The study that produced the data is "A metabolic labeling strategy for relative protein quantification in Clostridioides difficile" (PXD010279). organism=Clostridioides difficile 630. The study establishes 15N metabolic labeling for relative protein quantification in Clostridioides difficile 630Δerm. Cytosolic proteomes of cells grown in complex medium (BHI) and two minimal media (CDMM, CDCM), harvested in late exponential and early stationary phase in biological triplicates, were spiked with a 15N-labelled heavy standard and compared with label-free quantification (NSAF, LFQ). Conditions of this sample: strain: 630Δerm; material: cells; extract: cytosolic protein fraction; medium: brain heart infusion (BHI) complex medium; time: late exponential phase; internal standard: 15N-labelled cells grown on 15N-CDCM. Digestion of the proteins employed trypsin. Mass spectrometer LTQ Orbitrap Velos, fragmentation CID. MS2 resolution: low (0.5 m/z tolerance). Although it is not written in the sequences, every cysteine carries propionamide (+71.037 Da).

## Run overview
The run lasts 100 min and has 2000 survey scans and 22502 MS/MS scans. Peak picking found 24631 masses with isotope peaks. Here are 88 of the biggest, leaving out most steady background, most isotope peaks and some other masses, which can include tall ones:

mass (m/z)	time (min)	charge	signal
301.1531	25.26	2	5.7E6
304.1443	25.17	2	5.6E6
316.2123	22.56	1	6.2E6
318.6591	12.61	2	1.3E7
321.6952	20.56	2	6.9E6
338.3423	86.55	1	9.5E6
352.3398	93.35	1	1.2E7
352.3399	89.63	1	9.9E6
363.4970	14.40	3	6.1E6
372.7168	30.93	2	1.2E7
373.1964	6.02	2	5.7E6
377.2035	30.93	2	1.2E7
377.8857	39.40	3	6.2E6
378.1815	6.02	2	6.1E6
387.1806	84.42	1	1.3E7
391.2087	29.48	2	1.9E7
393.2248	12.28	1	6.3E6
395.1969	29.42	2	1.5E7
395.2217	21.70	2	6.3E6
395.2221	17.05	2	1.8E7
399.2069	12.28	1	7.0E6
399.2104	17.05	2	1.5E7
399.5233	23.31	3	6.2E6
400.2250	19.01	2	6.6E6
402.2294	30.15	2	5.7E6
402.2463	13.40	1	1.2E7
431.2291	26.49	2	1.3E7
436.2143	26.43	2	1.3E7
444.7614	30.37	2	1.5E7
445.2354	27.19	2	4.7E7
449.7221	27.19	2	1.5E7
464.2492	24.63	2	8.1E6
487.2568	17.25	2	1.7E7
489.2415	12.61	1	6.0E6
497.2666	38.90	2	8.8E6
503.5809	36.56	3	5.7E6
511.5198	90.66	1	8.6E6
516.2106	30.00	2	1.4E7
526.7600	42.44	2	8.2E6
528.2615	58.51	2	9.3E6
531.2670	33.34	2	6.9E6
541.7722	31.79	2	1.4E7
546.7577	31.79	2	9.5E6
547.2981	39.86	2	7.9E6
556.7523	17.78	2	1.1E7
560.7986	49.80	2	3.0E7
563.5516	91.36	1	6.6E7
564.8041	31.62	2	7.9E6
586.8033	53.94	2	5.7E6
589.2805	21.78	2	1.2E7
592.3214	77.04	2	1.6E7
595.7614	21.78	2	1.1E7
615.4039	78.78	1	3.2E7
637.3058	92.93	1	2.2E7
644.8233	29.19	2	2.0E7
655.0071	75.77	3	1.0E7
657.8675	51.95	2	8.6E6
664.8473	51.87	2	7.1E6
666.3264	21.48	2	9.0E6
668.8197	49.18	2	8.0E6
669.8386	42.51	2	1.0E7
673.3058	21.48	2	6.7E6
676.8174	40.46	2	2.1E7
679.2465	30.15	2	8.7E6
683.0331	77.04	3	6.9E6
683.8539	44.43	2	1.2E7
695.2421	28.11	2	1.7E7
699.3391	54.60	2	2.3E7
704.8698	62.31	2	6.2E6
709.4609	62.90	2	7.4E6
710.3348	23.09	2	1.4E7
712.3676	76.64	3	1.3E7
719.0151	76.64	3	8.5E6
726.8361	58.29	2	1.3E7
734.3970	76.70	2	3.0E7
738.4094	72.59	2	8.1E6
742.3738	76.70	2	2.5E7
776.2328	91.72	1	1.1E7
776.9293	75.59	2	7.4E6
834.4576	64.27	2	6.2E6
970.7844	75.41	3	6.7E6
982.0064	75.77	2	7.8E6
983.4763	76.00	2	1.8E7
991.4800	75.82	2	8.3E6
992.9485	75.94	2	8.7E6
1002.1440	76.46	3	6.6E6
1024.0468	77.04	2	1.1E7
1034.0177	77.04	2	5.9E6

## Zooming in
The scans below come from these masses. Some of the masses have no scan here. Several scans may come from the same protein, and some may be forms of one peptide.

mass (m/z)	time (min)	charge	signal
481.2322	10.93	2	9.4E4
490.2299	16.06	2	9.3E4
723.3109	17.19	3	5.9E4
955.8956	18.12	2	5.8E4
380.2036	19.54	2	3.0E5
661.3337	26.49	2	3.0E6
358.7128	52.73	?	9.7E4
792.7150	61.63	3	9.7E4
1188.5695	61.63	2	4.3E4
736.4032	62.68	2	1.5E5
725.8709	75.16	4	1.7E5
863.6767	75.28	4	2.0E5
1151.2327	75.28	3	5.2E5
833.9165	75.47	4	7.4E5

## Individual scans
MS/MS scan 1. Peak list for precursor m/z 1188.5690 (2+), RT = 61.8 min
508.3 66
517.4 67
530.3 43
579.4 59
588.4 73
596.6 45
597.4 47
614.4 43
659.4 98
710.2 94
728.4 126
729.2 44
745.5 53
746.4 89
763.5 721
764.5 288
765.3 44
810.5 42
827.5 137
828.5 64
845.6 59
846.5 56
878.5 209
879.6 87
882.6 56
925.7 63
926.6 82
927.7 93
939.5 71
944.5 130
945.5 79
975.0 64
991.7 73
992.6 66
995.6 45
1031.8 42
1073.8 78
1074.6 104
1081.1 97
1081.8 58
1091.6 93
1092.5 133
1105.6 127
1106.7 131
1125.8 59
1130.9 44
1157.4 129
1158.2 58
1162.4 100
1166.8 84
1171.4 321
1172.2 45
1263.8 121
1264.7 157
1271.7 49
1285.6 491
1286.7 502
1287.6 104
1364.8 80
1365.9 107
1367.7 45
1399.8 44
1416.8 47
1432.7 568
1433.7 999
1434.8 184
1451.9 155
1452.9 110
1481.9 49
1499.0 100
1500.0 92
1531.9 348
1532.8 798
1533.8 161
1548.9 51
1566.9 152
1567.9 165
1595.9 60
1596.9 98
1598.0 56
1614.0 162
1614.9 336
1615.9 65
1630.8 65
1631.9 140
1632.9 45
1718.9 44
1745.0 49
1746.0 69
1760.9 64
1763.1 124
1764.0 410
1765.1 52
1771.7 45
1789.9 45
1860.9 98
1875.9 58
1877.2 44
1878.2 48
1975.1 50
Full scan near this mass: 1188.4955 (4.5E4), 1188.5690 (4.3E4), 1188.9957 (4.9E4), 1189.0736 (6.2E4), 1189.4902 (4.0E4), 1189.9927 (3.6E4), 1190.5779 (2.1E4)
Match: VDLTANPVDSTGTNLDPSAEGFR
Posterior probability: 99%
From: Cell wall binding protein cwp2 (cwp2, Q183M5)
Peak identities: 508.3 y4, 579.4 y5, 596.6 b6-18, 597.4 b6-17, 614.4 b6, 745.5 y7-18, 746.4 y7-17, 763.5 y7, 764.5 y7 isotope, 810.5 b8, 878.5 y8, 879.6 y8 isotope, 925.7 b9, 991.7 y9, 995.6 b10-17, 1081.8 y21(2+), 1105.6 y10, 1263.8 y12, 1271.7 b13, 1364.8 y13, 1367.7 b14-18, 1451.9 y14, 1452.9 y14 isotope, 1481.9 b15-17, 1499.0 b15, 1500.0 b15 isotope, 1548.9 y15-18, 1566.9 y15, 1567.9 y15 isotope, 1595.9 b16-18, 1596.9 b16-17, 1598.0 b16-17 isotope, 1614.0 b16, 1745.0 y17-18, 1746.0 y17-17, 1763.1 y17, 1877.2 y18, 1878.2 y18 isotope

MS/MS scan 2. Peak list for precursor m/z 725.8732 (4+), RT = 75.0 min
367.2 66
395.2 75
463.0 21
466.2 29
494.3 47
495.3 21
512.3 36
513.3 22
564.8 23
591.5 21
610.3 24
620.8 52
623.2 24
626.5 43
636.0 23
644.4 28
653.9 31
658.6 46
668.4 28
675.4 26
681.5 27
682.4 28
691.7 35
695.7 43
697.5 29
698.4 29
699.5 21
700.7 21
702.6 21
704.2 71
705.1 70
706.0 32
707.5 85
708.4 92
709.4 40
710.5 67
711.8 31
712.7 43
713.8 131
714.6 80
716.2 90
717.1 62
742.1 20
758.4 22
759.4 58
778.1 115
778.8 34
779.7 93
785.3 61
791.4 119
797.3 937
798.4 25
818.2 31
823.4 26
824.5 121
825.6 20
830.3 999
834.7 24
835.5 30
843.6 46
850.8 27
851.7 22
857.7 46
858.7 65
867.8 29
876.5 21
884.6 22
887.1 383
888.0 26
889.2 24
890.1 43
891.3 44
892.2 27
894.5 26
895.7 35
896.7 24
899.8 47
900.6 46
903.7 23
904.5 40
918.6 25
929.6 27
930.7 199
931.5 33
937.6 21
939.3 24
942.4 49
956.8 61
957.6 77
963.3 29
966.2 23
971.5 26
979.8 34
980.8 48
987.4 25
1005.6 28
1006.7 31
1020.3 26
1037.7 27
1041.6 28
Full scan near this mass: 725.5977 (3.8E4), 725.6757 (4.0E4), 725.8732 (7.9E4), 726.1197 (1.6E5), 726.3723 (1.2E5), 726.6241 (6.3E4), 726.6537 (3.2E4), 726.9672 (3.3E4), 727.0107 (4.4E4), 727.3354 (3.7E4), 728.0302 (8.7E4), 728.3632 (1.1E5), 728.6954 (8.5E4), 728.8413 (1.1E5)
Match: EIGIVGGSNN(deam)VSSQIENQLADIDKDRK
Posterior probability: 65%
Lower-ranked matches: EIGIVGGSN(deam)NVSSQIENQLADIDKDRK, 20%; EIGIVGGSNNVSSQIENQLADIDKDRK at M+1, 10%
From: Cell wall binding protein cwp2 (cwp2, Q183M5)
Peak identities for the first candidate: 512.3 b5, 778.1 y21(3+), 779.7 y13(2+), 791.4 y22-18(3+) or y22-17(3+), 797.3 y22(3+), 824.5 y23-18(3+) or y23-17(3+), 830.3 y23(3+), 887.1 y15(2+) or y25(3+), 930.7 y16(2+), 1041.6 b11

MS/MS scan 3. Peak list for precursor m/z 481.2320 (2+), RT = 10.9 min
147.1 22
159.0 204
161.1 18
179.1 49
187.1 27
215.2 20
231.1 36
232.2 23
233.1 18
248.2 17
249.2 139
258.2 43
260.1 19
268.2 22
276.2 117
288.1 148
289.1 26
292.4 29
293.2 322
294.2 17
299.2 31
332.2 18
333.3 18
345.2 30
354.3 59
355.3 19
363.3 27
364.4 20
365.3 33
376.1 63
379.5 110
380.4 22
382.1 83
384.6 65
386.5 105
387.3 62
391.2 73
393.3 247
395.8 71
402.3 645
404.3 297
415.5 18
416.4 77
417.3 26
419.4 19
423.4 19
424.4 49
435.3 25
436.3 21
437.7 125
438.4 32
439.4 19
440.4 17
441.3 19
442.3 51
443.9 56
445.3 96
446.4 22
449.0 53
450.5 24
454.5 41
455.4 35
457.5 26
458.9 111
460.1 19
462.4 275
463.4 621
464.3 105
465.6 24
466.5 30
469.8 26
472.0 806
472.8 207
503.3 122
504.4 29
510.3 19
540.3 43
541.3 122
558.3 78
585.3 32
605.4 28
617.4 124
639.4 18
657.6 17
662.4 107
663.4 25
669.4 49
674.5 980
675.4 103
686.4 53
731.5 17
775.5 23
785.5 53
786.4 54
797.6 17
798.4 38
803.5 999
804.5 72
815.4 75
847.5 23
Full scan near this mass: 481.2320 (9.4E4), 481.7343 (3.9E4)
Match: SAEGNVQEK
Posterior probability: 99%
From: Membrane protein (CD630_20560, Q188C6)
Peak identities: 147.1 y1, 159.0 b2, 258.2 y2-18, 276.2 y2, 288.1 b3, 345.2 b4, 393.3 y7-18(2+), 402.3 y7(2+), 404.3 y3, 437.7 y8(2+), 442.3 b5-17, 472.0 p-18(2+), 503.3 y4, 504.4 y4 isotope, 540.3 b6-18, 541.3 b6-17, 558.3 b6, 617.4 y5, 669.4 b7-17, 674.5 y6, 675.4 y6 isotope, 686.4 b7, 785.5 y7-18, 786.4 y7-17, 798.4 b8-17, 803.5 y7, 804.5 y7 isotope, 815.4 b8

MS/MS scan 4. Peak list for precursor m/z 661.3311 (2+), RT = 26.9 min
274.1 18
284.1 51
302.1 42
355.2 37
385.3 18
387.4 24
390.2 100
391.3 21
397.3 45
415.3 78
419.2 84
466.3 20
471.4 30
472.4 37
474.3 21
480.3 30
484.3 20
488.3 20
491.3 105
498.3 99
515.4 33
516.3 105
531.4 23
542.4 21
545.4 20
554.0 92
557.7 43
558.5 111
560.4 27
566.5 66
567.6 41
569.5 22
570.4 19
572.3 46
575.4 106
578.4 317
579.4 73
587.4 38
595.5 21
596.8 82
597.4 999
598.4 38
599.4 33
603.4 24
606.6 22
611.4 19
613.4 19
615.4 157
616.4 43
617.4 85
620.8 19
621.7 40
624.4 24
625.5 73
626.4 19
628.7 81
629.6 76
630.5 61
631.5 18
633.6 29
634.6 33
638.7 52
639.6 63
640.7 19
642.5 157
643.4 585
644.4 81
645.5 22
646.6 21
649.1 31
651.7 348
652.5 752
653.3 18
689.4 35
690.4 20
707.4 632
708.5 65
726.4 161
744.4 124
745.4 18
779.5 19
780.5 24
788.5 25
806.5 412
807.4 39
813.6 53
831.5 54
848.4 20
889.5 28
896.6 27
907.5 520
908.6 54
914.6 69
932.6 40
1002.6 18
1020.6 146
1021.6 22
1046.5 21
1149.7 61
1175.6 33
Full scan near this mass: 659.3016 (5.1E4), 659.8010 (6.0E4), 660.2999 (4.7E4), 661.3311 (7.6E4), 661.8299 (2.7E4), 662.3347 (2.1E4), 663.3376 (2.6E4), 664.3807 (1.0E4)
Match: ATELTVESTNEK
Posterior probability: 90%
From: Cell wall binding protein cwp2 (cwp2, Q183M5)
Peak identities: 284.1 b3-18, 302.1 b3, 387.4 a4, 390.2 y3, 391.3 y3 isotope, 397.3 b4-18, 415.3 b4, 474.3 y4-17, 491.3 y4, 498.3 b5-18, 516.3 b5, 560.4 y5-18, 575.4 y10(2+), 578.4 y5, 579.4 y5 isotope, 587.4 a6, 597.4 b6-18, 598.4 b6-18 isotope, 615.4 b6, 616.4 b6 isotope, 652.5 p-18(2+), 689.4 y6-18, 707.4 y6, 708.5 y6 isotope, 726.4 b7-18, 744.4 b7, 745.4 b7 isotope, 788.5 y7-18, 806.5 y7, 807.4 y7 isotope, 813.6 b8-18, 831.5 b8, 889.5 y8-18, 907.5 y8, 908.6 y8 isotope, 914.6 b9-18, 932.6 b9, 1020.6 y9, 1021.6 y9 isotope, 1046.5 b10, 1149.7 y10, 1175.6 b11

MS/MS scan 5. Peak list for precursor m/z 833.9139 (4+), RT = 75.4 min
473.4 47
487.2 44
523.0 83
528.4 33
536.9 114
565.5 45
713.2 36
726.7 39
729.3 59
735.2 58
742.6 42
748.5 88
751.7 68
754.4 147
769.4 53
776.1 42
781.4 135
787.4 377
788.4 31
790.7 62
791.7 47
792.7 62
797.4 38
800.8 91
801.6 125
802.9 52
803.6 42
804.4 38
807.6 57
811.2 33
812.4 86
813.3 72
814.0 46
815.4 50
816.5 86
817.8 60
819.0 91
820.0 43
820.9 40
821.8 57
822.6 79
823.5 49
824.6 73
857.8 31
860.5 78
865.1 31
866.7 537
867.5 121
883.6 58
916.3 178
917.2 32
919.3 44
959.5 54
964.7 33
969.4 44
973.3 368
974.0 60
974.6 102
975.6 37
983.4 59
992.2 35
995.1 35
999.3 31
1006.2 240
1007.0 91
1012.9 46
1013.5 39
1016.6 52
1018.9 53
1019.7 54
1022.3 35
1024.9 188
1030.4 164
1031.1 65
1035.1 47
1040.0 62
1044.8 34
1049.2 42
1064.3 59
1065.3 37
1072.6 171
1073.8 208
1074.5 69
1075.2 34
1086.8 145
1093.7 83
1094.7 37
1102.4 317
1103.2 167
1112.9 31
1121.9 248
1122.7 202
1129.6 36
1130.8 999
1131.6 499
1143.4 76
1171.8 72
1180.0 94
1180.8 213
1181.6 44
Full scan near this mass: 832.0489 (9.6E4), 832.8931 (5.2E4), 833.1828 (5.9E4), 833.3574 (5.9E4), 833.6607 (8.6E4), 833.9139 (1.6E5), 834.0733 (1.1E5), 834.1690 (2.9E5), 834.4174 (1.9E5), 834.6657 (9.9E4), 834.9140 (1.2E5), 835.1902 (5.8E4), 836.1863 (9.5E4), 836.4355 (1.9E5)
Match: LM(ox)DGKEIGIVGGSNNVSSQIENQ(deam)LADIDKDR
Posterior probability: 25%
Lower-ranked matches: LM(ox)DGKEIGIVGGSNNVSSQIEN(deam)QLADIDKDR, 25%; LM(ox)DGKEIGIVGGSNN(deam)VSSQIENQLADIDKDR, 10%; LM(ox)DGKEIGIVGGSN(deam)NVSSQIENQLADIDKDR, 5%
From: Cell wall binding protein cwp2 (cwp2, Q183M5), if the peptide is right
Peak identities for the first candidate: 536.9 b10(2+), 787.4 y22(3+), 800.8 b16(2+), 860.5 b8, 866.7 y15(2+), 916.3 y16(2+), 973.3 y17(2+) or b9, 1030.4 y18(2+), 1072.6 b10, 1074.5 y9, 1093.7 y20-18(2+), 1102.4 y20(2+), 1129.6 b11, 1180.8 y22(2+)

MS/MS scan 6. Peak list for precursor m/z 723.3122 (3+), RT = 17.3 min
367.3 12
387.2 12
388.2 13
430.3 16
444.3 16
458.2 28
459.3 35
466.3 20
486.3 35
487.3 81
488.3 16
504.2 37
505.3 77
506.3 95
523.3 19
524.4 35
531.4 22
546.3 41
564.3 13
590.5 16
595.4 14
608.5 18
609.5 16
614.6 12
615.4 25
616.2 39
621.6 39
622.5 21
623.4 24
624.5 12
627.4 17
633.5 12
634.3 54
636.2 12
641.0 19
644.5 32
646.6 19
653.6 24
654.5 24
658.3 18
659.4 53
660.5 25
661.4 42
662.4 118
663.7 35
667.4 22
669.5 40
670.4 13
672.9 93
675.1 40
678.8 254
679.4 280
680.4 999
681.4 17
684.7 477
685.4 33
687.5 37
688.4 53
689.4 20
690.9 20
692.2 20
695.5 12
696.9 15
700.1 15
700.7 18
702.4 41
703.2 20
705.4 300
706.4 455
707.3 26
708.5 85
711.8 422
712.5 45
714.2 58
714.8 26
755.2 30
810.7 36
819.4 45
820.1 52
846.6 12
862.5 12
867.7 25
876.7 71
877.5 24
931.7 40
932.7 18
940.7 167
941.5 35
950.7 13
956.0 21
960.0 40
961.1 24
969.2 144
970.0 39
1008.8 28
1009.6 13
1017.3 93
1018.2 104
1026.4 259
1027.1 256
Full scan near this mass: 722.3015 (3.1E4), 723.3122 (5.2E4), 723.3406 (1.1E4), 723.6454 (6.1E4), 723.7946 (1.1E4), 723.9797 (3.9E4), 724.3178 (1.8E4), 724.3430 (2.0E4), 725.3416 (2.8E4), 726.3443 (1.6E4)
Match: EKTGTDENTDSKDSENQGNV
Posterior probability: 65%
From: Membrane protein (CD630_20560, Q188C6), if the peptide is right
Peak identities: 531.4 y5, 680.4 y19(3+), 684.7 b19(3+), 711.8 b13(2+), 940.7 b17(2+), 969.2 b18(2+), 1017.3 b19-18(2+) or b19-17(2+), 1026.4 b19(2+)

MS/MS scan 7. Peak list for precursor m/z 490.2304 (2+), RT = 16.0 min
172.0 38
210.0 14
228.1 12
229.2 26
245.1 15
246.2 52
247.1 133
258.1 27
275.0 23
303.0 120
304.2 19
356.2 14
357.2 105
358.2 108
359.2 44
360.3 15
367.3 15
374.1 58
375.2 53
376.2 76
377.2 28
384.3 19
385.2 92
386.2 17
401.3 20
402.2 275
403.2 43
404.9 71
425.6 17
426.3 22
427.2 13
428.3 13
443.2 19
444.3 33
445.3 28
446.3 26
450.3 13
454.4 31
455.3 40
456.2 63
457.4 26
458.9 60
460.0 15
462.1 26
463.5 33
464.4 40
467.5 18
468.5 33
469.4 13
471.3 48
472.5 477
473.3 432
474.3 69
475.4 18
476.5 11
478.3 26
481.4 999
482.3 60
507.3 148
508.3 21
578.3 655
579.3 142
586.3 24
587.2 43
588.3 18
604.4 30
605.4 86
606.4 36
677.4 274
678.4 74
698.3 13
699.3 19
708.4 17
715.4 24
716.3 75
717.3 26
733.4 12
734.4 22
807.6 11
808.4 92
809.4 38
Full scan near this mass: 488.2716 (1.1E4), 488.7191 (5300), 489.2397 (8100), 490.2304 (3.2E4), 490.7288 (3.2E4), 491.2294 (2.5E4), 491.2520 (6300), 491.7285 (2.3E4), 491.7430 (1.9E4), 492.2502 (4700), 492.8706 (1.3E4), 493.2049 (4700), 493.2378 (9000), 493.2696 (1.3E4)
Match: GNMVAN(deam)GTSK
Posterior probability: 80%
From: Cell wall binding protein cwp2 (cwp2, Q183M5), if the peptide is right
Peak identities: 172.0 b2, 303.0 b3, 385.2 b4-17, 386.2 b4-17 isotope, 402.2 b4, 403.2 b4 isotope, 455.3 b5-18, 456.2 b5-17, 457.4 b5-17 isotope, 481.4 p-18(2+), 507.3 y5, 508.3 y5 isotope, 578.3 y6, 579.3 y6 isotope, 677.4 y7, 678.4 y7 isotope, 808.4 y8, 809.4 y8 isotope

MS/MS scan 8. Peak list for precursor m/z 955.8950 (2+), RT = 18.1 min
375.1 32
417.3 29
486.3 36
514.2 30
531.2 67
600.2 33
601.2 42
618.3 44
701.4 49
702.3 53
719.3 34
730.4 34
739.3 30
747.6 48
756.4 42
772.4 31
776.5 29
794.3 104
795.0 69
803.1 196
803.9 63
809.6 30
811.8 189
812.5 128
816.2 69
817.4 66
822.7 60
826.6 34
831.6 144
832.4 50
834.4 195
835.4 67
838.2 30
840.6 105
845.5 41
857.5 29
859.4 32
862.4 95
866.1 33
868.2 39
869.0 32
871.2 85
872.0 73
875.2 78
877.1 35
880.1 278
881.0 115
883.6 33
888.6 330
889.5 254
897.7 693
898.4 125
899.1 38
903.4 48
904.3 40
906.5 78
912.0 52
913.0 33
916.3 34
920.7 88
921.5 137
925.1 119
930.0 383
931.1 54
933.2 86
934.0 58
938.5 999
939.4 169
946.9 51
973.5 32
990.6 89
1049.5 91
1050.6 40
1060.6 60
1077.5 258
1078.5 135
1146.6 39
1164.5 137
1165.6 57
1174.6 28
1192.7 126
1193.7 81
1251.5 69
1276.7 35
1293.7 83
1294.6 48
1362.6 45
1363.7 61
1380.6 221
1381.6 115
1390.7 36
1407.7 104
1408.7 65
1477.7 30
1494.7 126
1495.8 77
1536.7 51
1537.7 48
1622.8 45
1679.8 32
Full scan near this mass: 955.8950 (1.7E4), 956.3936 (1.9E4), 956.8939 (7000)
Match: TGTDENTDSKDSENQGNV
Posterior probability: 99%
From: Membrane protein (CD630_20560, Q188C6)
Peak identities: 375.1 b4, 417.3 y4, 486.3 b5-18, 514.2 y5-17, 531.2 y5, 600.2 b6-18, 601.2 b6-17, 618.3 b6, 701.4 b7-18, 702.3 b7-17, 719.3 b7, 730.4 y7-17, 747.6 y7, 834.4 b8, 835.4 b8 isotope, 840.6 b16(2+), 845.5 y8-17, 862.4 y8, 888.6 b17-18(2+), 897.7 b17(2+), 903.4 b9-18, 921.5 b9, 973.5 y9-17, 990.6 y9, 1049.5 b10, 1050.6 b10 isotope, 1060.6 y10-17, 1077.5 y10, 1078.5 y10 isotope, 1146.6 b11-18, 1164.5 b11, 1165.6 b11 isotope, 1174.6 y11-18, 1192.7 y11, 1193.7 y11 isotope, 1251.5 b12, 1276.7 y12-17, 1293.7 y12, 1294.6 y12 isotope, 1362.6 b13-18, 1363.7 b13-17, 1380.6 b13, 1381.6 b13 isotope, 1390.7 y13-17, 1407.7 y13, 1408.7 y13 isotope, 1477.7 b14-17, 1494.7 b14, 1495.8 b14 isotope, 1536.7 y14, 1537.7 y14 isotope, 1622.8 b15, 1679.8 b16

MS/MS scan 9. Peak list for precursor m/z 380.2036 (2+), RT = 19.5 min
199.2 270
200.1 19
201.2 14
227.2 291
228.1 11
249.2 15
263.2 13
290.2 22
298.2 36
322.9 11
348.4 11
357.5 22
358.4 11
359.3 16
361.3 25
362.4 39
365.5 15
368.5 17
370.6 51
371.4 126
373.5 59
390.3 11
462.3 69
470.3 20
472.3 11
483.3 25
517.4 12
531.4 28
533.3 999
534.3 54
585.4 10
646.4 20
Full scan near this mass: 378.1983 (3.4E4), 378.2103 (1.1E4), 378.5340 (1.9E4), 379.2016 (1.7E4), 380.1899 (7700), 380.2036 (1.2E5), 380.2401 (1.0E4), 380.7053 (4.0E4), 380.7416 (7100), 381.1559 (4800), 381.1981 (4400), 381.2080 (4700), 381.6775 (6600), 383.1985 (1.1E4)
Match: LIAGDDR
Posterior probability: 99%
From: Cell wall binding protein cwp2 (cwp2, Q183M5)
Peak identities: 199.2 a2, 227.2 b2, 290.2 y2, 298.2 b3, 371.4 p-18(2+), 462.3 y4, 533.3 y5, 534.3 y5 isotope

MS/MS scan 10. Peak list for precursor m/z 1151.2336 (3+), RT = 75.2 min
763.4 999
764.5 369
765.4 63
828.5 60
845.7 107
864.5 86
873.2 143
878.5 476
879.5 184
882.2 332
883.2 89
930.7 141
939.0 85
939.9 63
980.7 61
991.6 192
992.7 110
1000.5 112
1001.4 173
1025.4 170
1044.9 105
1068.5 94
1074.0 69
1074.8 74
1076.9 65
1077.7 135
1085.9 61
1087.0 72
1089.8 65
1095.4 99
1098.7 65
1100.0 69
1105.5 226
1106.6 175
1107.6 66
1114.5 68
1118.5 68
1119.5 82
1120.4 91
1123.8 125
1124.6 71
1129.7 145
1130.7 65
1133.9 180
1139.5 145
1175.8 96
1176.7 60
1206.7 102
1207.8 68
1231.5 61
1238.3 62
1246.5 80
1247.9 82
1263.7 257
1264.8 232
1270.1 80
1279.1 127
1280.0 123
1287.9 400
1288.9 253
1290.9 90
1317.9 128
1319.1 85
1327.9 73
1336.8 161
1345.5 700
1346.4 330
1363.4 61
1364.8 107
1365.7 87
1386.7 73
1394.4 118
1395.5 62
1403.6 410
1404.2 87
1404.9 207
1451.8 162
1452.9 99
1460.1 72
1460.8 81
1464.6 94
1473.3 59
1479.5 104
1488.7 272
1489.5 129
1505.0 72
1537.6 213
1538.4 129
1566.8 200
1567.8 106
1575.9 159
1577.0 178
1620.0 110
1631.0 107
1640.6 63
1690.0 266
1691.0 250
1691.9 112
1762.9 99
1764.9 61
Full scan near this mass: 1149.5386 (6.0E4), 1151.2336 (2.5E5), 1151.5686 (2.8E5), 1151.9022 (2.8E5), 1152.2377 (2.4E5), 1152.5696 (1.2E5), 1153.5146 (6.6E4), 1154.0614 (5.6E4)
Against scan 1, this peptide measures about 1075.56 Da heavier. Shared peaks include that scan's y8, y9, y10, y12, y13, y14, y15 and y17. Shifted by that mass: scan 1's b6 to 1690.0 (b16 here).
Match: TIYVGIGDEKVDLTANPVDSTGTNLDPSAEGFR
Posterior probability: 99%
From: Cell wall binding protein cwp2 (cwp2, Q183M5)
Peak identities: 763.4 y7, 764.5 y7 isotope, 845.7 b16(2+), 878.5 y8, 879.5 y8 isotope, 882.2 y17(2+), 939.0 y18(2+), 991.6 y9, 992.7 y9 isotope, 1001.4 b19(2+), 1044.9 b20(2+), 1095.4 b21(2+), 1105.5 y10, 1106.6 y10 isotope, 1123.8 b22(2+), 1175.8 b11, 1176.7 b11 isotope, 1206.7 y11, 1207.8 y11 isotope, 1263.7 y12, 1264.8 y12 isotope, 1287.9 b25(2+), 1345.5 b26(2+), 1364.8 y13, 1365.7 y13 isotope, 1403.6 y27(2+), 1451.8 y14, 1452.9 y14 isotope, 1505.0 b14, 1537.6 b30(2+) or y30(2+), 1566.8 y15, 1567.8 y15 isotope, 1575.9 b15, 1577.0 b15 isotope, 1690.0 b16, 1691.0 b16 isotope, 1762.9 y17

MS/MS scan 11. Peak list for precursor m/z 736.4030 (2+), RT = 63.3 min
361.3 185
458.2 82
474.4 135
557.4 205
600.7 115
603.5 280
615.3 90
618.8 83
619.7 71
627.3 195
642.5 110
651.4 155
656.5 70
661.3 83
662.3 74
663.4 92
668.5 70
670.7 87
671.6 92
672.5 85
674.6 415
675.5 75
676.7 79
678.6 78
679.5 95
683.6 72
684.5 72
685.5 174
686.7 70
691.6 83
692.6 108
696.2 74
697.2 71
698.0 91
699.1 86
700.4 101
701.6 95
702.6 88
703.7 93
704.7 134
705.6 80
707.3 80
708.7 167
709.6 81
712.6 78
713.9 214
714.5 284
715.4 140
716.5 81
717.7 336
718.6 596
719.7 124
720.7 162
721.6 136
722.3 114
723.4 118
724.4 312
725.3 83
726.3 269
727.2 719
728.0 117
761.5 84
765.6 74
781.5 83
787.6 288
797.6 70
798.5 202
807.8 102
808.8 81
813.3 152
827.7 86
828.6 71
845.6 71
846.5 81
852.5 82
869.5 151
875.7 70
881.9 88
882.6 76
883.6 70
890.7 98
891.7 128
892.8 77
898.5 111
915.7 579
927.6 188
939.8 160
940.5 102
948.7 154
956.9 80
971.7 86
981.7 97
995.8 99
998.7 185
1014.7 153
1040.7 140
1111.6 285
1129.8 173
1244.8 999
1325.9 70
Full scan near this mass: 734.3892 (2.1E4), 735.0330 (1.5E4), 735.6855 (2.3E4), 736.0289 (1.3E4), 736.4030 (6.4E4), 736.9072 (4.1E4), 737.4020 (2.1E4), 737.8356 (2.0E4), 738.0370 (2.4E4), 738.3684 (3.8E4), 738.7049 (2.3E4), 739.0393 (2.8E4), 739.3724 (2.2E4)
Match: NIDDVQLAEITIK
Posterior probability: 99%
From: Cell wall binding protein cwp2 (cwp2, Q183M5)
Peak identities: 361.3 y3, 458.2 b4, 474.4 y4, 557.4 b5, 603.5 y5, 656.5 y6-18, 668.5 b6-17, 674.6 y6, 675.5 y6 isotope, 679.5 y12(2+), 685.5 b6, 727.2 p-18(2+), 781.5 b7-17, 787.6 y7, 798.5 b7, 852.5 b8-17, 869.5 b8, 915.7 y8, 998.7 b9, 1014.7 y9, 1111.6 b10, 1129.8 y10, 1244.8 y11, 1325.9 b12

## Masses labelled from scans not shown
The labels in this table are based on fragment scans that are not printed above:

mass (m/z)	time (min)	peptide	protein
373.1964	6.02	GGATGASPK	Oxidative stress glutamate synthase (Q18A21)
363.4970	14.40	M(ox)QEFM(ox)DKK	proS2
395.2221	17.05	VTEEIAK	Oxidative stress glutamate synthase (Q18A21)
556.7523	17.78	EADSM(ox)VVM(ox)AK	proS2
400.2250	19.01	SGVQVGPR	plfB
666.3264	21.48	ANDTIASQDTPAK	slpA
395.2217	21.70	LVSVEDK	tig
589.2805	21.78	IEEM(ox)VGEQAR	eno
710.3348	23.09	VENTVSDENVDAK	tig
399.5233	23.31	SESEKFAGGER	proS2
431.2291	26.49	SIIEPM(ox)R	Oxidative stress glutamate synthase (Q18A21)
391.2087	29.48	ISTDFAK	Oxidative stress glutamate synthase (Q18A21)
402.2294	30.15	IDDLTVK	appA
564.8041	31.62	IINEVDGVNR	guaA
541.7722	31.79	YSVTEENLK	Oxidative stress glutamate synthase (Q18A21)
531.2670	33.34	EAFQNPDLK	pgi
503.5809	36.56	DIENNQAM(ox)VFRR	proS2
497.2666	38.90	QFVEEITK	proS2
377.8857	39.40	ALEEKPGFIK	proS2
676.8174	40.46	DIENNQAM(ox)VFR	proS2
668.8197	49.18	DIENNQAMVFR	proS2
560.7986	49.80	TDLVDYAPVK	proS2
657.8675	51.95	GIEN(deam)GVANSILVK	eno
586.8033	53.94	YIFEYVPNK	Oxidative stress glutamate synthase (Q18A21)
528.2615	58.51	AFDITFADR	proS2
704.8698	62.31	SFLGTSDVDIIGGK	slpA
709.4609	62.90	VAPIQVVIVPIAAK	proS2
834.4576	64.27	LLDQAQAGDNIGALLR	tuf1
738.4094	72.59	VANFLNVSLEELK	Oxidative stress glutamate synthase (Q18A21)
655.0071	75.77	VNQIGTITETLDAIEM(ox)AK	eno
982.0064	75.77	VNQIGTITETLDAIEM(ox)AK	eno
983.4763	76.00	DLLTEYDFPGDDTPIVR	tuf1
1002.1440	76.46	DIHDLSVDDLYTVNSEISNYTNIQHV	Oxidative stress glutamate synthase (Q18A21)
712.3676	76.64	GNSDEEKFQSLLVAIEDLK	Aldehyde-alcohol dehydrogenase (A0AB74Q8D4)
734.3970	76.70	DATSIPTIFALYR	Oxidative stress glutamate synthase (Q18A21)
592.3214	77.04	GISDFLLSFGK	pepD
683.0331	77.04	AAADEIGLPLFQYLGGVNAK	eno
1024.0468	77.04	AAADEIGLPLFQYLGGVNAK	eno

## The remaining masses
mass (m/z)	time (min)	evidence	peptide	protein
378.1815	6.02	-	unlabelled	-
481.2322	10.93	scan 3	SAEGNVQEK	Membrane protein (Q188C6)
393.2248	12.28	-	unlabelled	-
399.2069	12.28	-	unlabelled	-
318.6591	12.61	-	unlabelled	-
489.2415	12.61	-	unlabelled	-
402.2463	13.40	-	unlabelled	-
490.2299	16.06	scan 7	GNMVAN(deam)GTSK (uncertain)	cwp2, if the peptide is right
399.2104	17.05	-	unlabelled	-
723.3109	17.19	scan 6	EKTGTDENTDSKDSENQGNV (uncertain)	Membrane protein (Q188C6), if the peptide is right
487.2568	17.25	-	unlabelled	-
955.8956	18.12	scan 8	TGTDENTDSKDSENQGNV	Membrane protein (Q188C6)
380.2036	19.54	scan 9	LIAGDDR	cwp2
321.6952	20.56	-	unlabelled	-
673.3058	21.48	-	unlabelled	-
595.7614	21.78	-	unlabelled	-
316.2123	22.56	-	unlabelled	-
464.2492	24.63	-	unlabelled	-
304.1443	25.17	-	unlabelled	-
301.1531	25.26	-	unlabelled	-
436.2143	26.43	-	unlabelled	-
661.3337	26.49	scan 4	ATELTVESTNEK	cwp2
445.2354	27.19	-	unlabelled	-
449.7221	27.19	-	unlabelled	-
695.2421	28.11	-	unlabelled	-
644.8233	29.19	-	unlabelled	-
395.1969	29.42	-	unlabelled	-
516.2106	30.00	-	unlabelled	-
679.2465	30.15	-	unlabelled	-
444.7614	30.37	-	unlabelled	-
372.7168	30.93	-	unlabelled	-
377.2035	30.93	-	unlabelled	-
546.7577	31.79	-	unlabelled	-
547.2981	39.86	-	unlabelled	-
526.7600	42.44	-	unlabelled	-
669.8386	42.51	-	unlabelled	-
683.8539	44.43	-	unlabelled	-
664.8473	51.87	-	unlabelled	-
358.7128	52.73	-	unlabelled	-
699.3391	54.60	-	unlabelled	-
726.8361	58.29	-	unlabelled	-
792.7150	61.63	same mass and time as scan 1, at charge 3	VDLTANPVDSTGTNLDPSAEGFR	cwp2
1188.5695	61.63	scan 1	VDLTANPVDSTGTNLDPSAEGFR	cwp2
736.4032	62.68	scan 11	NIDDVQLAEITIK	cwp2
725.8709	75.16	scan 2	EIGIVGGSNN(deam)VSSQIENQLADIDKDRK (modification uncertain)	cwp2
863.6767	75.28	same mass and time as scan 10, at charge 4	TIYVGIGDEKVDLTANPVDSTGTNLDPSAEGFR	cwp2
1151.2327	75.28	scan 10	TIYVGIGDEKVDLTANPVDSTGTNLDPSAEGFR	cwp2
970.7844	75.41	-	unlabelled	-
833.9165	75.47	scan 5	LM(ox)DGKEIGIVGGSNNVSSQIENQ(deam)LADIDKDR (only a guess)	cwp2, if the peptide is right
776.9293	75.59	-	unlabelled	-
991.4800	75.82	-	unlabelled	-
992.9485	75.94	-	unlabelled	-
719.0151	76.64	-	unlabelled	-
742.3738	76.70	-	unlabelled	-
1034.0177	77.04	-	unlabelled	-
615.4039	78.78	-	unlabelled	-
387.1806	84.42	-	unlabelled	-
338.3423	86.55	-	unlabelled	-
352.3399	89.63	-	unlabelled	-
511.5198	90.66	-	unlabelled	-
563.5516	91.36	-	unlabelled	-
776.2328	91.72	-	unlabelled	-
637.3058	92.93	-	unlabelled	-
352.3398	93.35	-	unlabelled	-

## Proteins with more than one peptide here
- Scans 1, 2, 4, 9, 10 and 11: 6 peptides of Cell wall binding protein cwp2 (cwp2, Q183M5). These scans cover residues 180-212, 226-238, 297-308, 325-331 and 495-521 of its 623 residues. Scans 5 and 7 may belong here too.
- Scans 3 and 8: 2 peptides of Membrane protein (CD630_20560, Q188C6). These scans cover residues 380-388 and 549-566 of its 566 residues. Scan 6 may belong here too.